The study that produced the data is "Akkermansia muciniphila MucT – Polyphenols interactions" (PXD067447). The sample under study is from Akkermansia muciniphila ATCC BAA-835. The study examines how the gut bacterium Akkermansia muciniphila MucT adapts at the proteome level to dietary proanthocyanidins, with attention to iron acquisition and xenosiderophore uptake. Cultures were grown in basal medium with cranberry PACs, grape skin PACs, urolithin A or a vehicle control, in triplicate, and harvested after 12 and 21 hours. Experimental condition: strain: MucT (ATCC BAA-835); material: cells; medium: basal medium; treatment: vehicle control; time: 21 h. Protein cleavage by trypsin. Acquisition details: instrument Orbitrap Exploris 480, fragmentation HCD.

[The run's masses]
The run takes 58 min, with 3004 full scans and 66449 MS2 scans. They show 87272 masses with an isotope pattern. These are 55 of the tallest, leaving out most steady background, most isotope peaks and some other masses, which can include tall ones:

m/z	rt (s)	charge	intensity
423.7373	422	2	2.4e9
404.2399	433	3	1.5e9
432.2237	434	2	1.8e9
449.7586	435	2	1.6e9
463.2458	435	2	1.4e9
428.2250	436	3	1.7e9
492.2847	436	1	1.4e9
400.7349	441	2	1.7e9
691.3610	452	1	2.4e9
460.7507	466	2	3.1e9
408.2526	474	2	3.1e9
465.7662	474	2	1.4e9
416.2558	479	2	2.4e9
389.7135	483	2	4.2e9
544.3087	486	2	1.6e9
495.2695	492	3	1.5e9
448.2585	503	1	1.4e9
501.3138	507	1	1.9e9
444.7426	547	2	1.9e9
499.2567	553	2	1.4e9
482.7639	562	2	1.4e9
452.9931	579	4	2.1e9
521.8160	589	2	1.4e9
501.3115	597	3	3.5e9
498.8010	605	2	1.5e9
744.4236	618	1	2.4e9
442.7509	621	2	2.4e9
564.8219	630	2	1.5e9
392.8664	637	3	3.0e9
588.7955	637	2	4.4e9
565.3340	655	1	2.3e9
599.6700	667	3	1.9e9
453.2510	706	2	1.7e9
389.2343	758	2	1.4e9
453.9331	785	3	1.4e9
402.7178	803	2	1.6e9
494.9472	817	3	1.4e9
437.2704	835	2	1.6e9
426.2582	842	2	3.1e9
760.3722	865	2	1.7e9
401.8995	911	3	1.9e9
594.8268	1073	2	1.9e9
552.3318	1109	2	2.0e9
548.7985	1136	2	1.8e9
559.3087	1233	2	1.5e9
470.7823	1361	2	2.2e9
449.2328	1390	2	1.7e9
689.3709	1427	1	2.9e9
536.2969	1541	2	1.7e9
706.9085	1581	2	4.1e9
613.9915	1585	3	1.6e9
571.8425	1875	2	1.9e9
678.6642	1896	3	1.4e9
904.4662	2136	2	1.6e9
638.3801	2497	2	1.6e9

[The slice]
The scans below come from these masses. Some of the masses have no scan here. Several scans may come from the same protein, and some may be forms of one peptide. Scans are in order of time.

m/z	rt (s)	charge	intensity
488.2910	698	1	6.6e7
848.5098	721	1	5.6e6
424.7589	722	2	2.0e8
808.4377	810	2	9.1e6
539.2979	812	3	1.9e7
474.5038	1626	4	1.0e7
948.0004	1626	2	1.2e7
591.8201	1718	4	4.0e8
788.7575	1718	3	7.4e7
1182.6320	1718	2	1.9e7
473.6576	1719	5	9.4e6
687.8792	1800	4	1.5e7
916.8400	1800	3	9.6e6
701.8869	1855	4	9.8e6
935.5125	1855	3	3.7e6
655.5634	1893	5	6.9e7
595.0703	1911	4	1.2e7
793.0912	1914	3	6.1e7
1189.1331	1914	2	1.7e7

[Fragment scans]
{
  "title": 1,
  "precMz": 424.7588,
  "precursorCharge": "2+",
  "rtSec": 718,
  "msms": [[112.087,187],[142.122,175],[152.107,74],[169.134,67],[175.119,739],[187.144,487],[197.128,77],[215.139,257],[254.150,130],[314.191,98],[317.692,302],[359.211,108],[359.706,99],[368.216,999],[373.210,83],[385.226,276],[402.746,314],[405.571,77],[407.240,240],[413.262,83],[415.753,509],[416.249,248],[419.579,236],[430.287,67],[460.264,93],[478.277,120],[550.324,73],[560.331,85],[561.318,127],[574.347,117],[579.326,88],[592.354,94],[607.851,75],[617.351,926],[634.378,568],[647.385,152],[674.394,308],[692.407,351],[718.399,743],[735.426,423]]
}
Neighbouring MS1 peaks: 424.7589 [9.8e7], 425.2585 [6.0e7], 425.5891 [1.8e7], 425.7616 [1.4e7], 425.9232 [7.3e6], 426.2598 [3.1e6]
ID: LTGFVRR [very strong]
Fragment matches:
175.119: y1
430.287: y3
634.378: y5
317.692: y5^2
735.426: y6
368.216: y6^2
215.139: b2
674.394: b6
314.191: y2-NH3
413.262: y3-NH3
560.331: y4-NH3
617.351: y5-NH3
718.399: y6-NH3
359.211: y6-H2O^2
359.706: y6-NH3^2
197.128: b2-H2O
254.150: b3-H2O
187.144: a2
415.753: p-H2O^2
416.249: p-NH3^2
460.264: int GFVR
112.087: R-NH3 immonium

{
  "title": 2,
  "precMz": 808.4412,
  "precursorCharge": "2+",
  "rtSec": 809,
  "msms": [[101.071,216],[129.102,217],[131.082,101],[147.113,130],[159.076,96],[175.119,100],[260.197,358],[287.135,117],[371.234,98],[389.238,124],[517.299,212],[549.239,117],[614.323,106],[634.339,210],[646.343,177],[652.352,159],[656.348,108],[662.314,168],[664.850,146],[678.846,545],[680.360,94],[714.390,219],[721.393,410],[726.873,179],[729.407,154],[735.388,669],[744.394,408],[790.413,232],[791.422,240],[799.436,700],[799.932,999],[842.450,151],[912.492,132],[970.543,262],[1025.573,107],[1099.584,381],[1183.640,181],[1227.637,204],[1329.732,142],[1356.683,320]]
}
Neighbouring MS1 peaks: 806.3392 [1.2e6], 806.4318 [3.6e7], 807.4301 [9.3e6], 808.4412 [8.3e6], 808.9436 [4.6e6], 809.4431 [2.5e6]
ID: SAQSALRQKEQELK [very strong]
Fragment matches:
147.113: y1
260.197: y2
389.238: y3
517.299: y4
646.343: y5
729.407: y12^2
159.076: b2
287.135: b3
714.390: b7
842.450: b8
970.543: b9
1099.584: b10
1227.637: b11
614.323: b11^2
1356.683: b12
678.846: b12^2
735.388: b13^2
129.102: y1-H2O
726.873: b13-NH3^2
131.082: a2
799.436: p-H2O^2
799.932: p-NH3^2
101.071: Q immonium

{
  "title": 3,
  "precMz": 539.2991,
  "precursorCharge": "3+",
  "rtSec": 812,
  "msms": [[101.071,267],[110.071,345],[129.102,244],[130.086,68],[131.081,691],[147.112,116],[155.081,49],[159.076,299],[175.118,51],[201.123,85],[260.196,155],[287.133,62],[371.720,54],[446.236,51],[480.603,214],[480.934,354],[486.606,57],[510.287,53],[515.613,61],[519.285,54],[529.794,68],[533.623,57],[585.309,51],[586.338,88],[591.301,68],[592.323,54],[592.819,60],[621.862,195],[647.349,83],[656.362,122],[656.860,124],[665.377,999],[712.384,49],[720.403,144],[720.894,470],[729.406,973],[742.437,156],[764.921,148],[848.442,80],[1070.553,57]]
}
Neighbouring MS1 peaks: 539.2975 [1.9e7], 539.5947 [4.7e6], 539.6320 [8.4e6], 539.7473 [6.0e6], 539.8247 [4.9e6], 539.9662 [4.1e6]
Same neutral mass as scan 2, at another charge and at about the same time. Shared peaks include scan 2's b2, b3, y1, y2 and y12^2.
ID: SAQSALRQKEQELK [very strong]
Fragment matches:
147.112: y1
260.196: y2
529.794: y8^2
586.338: y9^2
621.862: y10^2
665.377: y11^2
729.406: y12^2
486.606: y12^3
764.921: y13^2
510.287: y13^3
159.076: b2
287.133: b3
129.102: y1-H2O
130.086: y1-NH3
656.362: y11-H2O^2
656.860: y11-NH3^2
720.403: y12-H2O^2
720.894: y12-NH3^2
131.081: a2
533.623: p-NH3^3
101.071: Q immonium

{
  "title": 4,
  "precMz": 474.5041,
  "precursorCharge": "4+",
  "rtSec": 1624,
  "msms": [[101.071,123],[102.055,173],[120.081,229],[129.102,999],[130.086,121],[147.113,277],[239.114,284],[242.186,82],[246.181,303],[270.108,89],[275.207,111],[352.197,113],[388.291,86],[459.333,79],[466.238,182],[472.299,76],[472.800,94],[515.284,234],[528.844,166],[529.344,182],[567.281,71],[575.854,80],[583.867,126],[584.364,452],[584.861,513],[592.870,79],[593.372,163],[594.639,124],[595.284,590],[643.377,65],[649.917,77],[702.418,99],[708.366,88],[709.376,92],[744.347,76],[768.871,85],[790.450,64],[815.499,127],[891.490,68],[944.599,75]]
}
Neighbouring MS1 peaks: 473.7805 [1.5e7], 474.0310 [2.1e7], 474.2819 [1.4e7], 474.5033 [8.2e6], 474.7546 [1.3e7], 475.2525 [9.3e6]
ID: IDGNKESLFTFKPGDVK [very strong]
Fragment matches:
147.113: y1
246.181: y2
515.284: y5
643.377: y6
790.450: y7
891.490: y8
594.639: y16^3
744.347: b7
129.102: y1-H2O
130.086: y1-NH3
270.108: int PGD
102.055: E immonium
120.081: F immonium
Likely also present: THLNELQLKINEALKK, charge 4, m/z 473.78; its peaks: b2 239.114, y2 275.207, b3 352.197, y3 388.291, b4 466.238, b5 595.284, y6 702.418, b6 708.366, y7 815.499

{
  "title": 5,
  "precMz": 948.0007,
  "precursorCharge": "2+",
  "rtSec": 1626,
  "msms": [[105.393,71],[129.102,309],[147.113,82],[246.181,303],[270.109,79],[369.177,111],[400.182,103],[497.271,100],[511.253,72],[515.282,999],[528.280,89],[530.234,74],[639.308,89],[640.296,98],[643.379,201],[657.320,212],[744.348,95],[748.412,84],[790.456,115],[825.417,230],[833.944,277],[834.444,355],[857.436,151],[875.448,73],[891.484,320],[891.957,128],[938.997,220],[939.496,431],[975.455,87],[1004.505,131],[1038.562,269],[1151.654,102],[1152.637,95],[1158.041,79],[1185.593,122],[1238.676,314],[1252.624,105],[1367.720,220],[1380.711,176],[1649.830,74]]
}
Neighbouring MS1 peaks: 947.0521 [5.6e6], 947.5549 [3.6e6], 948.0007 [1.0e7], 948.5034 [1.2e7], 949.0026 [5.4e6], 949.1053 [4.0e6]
The same neutral mass as scan 4, in a different charge state and at about the same time. The peaks in common include scan 4's b7, y1, y2, y5, y6, y7 and y8.
ID: IDGNKESLFTFKPGDVK [very strong]
Fragment matches:
147.113: y1
246.181: y2
515.282: y5
643.379: y6
790.456: y7
891.484: y8
1038.562: y9
1151.654: y10
1238.676: y11
1367.720: y12
748.412: y13^2
833.944: y15^2
400.182: b4
528.280: b5
657.320: b6
744.348: b7
857.436: b8
1004.505: b9
1252.624: b11
1380.711: b12
1649.830: b15
825.417: b15^2
129.102: y1-H2O
497.271: y5-H2O
511.253: b5-NH3
639.308: b6-H2O
640.296: b6-NH3
938.997: p-H2O^2
939.496: p-NH3^2
270.109: int PGD
369.177: int PGDV
834.444: y15^2 13C

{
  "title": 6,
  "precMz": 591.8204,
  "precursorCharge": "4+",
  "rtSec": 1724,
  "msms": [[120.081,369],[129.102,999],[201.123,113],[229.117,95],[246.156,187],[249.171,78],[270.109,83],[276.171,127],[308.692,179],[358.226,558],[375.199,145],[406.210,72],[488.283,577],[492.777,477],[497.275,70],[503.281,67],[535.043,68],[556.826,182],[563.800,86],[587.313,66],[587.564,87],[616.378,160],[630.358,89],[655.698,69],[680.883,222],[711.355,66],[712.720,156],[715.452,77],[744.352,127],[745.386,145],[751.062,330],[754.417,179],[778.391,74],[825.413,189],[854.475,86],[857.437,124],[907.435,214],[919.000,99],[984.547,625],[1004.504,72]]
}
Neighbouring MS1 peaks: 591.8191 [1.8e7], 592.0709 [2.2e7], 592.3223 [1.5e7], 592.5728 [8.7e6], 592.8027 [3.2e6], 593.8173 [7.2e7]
Compared with scan 4, this peptide measures about 469.27 Da heavier. The peaks in common include scan 4's b7. Moved by the same mass, divided by the ion's charge: scan 4's y1 to 616.378 (y5 here), y2 to 715.452 (y6 here), y5 to 984.547 (y9 here), y16^3 to 751.062 (y20^3 here).
ID: IDGNKESLFTFKPGDVKLEAR [very strong]
Fragment matches:
246.156: y2
375.199: y3
488.283: y4
616.378: y5
308.692: y5^2
715.452: y6
358.226: y6^2
984.547: y9
492.777: y9^2
556.826: y10^2
630.358: y11^2
680.883: y12^2
754.417: y13^2
503.281: y13^3
854.475: y15^2
919.000: y16^2
655.698: y17^3
712.720: y19^3
751.062: y20^3
229.117: b2
744.352: b7
857.437: b8
1004.504: b9
825.413: b15^2
201.123: a2
587.313: p-H2O^4
587.564: p-NH3^4
270.109: int PGD
276.171: int FK
497.275: int PGDVK
120.081: F immonium

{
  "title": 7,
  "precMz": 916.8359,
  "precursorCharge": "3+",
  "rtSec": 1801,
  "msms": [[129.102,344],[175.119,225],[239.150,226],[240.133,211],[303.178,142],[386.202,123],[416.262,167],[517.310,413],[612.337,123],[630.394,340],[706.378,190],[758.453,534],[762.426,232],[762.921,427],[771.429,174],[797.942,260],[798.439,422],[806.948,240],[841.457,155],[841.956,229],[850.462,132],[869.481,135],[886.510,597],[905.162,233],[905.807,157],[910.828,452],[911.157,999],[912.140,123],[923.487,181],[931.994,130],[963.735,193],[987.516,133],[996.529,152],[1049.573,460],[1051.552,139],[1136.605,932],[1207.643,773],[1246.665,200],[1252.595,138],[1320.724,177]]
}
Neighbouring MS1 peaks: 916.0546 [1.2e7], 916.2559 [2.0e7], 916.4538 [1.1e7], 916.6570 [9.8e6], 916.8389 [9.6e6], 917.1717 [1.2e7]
ID: QKEQELKKLDSTLASYQQLTLQR [very strong]
Fragment matches:
175.119: y1
303.178: y2
416.262: y3
517.310: y4
630.394: y5
758.453: y6
886.510: y7
1049.573: y8
1136.605: y9
1207.643: y10
1320.724: y11
1246.665: y21^2
386.202: b3
771.429: b13^2
806.948: b14^2
850.462: b15^2
931.994: b16^2
869.481: y7-NH3
239.150: b2-H2O
240.133: b2-NH3
612.337: b10-NH3^2
706.378: b12-NH3^2
762.426: b13-H2O^2
762.921: b13-NH3^2
797.942: b14-H2O^2
798.439: b14-NH3^2
841.457: b15-H2O^2
841.956: b15-NH3^2
923.487: b16-NH3^2
987.516: b17-NH3^2
910.828: p-H2O^3
911.157: p-NH3^3

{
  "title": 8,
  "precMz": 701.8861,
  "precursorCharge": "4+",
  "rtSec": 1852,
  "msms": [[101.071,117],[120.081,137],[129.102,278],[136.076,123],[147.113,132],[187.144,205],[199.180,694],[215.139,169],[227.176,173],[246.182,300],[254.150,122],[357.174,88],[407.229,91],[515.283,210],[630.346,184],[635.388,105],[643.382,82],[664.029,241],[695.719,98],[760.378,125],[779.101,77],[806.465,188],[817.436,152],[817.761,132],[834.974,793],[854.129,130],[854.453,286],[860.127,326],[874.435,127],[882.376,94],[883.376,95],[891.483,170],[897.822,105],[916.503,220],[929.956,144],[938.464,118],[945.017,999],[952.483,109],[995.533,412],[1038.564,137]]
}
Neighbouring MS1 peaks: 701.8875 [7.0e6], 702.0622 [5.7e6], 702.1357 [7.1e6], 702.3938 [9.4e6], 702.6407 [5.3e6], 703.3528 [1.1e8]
Compared with scan 4, this peptide measures about 909.53 Da heavier. The peaks in common include scan 4's y1, y2, y5, y6 and y8. Shifted by that mass, divided by the ion's charge: that scan's y16^3 to 897.822 (y24^3 here).
ID: IIQDLQAKIDGNKESLFTFKPGDVK [strong]
Fragment matches:
147.113: y1
246.182: y2
515.283: y5
643.382: y6
891.483: y8
1038.564: y9
779.101: y21^3
817.436: y22^3
860.127: y23^3
897.822: y24^3
227.176: b2
129.102: y1-H2O
199.180: a2
101.071: Q immonium
120.081: F immonium

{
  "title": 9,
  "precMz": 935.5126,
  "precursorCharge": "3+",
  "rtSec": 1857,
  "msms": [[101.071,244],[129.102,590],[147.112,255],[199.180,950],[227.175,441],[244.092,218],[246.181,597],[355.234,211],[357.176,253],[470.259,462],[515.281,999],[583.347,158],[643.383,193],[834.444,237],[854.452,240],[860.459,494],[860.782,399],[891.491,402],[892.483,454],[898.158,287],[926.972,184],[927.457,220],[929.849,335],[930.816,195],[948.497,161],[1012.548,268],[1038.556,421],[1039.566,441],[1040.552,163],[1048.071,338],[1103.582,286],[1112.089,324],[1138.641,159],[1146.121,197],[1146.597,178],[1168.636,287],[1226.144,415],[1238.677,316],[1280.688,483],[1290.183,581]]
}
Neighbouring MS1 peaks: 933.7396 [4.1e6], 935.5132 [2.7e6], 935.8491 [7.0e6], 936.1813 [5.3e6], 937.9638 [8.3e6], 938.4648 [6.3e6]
The same neutral mass as scan 8, at another charge and at about the same time. The peaks in common include scan 8's b2, y1, y2, y5, y6, y8 and y9.
ID: IIQDLQAKIDGNKESLFTFKPGDVK [very strong]
Fragment matches:
147.112: y1
246.181: y2
515.281: y5
643.383: y6
891.491: y8
1038.556: y9
1238.677: y11
227.175: b2
355.234: b3
470.259: b4
583.347: b5
1138.641: b10
129.102: y1-H2O
199.180: a2
244.092: int QD
357.176: int IQD
101.071: Q immonium
1039.566: y9 13C

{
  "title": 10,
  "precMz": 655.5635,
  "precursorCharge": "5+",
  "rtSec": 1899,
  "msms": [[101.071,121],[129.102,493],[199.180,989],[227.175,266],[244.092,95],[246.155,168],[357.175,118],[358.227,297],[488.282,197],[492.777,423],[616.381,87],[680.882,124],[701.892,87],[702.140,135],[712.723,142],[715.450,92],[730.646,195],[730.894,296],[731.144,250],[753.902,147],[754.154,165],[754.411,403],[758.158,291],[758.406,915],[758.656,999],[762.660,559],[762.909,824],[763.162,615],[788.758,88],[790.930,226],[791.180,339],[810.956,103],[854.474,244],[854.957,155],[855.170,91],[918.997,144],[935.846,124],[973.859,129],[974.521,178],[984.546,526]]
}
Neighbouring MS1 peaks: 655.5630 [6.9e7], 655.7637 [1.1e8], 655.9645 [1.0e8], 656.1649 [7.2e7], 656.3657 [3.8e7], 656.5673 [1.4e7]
Relative to scan 9, this peptide measures about 469.27 Da heavier. The peaks in common include scan 9's b2. Shifted by that mass: that scan's y1 to 616.381 (y5 here), y2 to 715.450 (y6 here), y5 to 984.546 (y9 here).
ID: IIQDLQAKIDGNKESLFTFKPGDVKLEAR [very strong]
Fragment matches:
246.155: y2
488.282: y4
616.381: y5
715.450: y6
358.227: y6^2
984.546: y9
492.777: y9^2
680.882: y12^2
754.411: y13^2
810.956: y14^2
854.474: y15^2
918.997: y16^2
712.723: y19^3
788.758: y21^3
973.859: y26^3
227.175: b2
974.521: y17-NH3^2
199.180: a2
357.175: int IQD
101.071: Q immonium

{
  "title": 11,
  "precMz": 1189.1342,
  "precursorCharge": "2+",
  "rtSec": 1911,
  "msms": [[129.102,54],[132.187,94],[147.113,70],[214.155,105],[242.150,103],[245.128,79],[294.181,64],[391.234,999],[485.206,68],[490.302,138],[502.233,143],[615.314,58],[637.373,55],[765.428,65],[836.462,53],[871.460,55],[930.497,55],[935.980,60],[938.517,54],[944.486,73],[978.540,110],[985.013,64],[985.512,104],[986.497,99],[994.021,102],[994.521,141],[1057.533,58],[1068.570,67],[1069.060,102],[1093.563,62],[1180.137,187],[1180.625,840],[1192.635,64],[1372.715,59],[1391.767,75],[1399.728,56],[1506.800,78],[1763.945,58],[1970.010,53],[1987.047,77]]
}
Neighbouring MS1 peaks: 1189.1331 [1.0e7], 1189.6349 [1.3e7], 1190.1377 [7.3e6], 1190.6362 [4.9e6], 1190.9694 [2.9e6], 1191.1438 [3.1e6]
ID: QIMELGAKDAKVDAAAGAFVPFK [very strong]
Fragment matches:
147.113: y1
294.181: y2
391.234: y3
490.302: y4
637.373: y5
765.428: y7
836.462: y8
978.540: y10
1093.563: y11
1192.635: y12
1391.767: y14
1506.800: y15
938.517: y19^2
1068.570: y21^2
242.150: b2
502.233: b4
615.314: b5
986.497: b9
1057.533: b10
1399.728: b13
944.486: b19^2
1987.047: b20
994.021: b20^2
129.102: y1-H2O
994.521: y20-NH3^2
485.206: b4-NH3
935.980: b19-NH3^2
1970.010: b20-NH3
985.013: b20-H2O^2
985.512: b20-NH3^2
214.155: a2
1180.137: p-H2O^2
1180.625: p-NH3^2
245.128: int PF

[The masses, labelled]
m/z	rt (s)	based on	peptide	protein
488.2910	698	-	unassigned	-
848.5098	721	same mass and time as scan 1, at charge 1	LTGFVRR	Cell division protein FtsA (B2UR42)
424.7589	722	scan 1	LTGFVRR	Cell division protein FtsA (B2UR42)
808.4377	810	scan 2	SAQSALRQKEQELK	Cell division protein FtsA (B2UR42)
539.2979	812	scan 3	SAQSALRQKEQELK	Cell division protein FtsA (B2UR42)
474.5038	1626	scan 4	IDGNKESLFTFKPGDVK	Cell division protein FtsA (B2UR42)
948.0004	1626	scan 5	IDGNKESLFTFKPGDVK	Cell division protein FtsA (B2UR42)
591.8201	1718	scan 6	IDGNKESLFTFKPGDVKLEAR	Cell division protein FtsA (B2UR42)
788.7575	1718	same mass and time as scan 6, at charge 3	IDGNKESLFTFKPGDVKLEAR	Cell division protein FtsA (B2UR42)
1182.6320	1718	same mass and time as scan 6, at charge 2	IDGNKESLFTFKPGDVKLEAR	Cell division protein FtsA (B2UR42)
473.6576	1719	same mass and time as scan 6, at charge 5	IDGNKESLFTFKPGDVKLEAR	Cell division protein FtsA (B2UR42)
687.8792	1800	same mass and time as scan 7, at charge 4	QKEQELKKLDSTLASYQQLTLQR	Cell division protein FtsA (B2UR42)
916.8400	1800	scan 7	QKEQELKKLDSTLASYQQLTLQR	Cell division protein FtsA (B2UR42)
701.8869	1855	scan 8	IIQDLQAKIDGNKESLFTFKPGDVK	Cell division protein FtsA (B2UR42)
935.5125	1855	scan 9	IIQDLQAKIDGNKESLFTFKPGDVK	Cell division protein FtsA (B2UR42)
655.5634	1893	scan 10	IIQDLQAKIDGNKESLFTFKPGDVKLEAR	Cell division protein FtsA (B2UR42)
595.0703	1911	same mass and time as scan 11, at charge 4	QIMELGAKDAKVDAAAGAFVPFK	Cell division protein FtsA (B2UR42)
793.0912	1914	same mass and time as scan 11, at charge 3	QIMELGAKDAKVDAAAGAFVPFK	Cell division protein FtsA (B2UR42)
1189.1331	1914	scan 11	QIMELGAKDAKVDAAAGAFVPFK	Cell division protein FtsA (B2UR42)

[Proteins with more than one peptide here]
- Scans 1, 2, 3, 4, 5, 6, 7, 8, 9, 10 and 11: 8 peptides of Cell division protein FtsA (Amuc_1101, B2UR42). These scans cover residues 400-429, 515-521 and 528-579 of its 594 residues.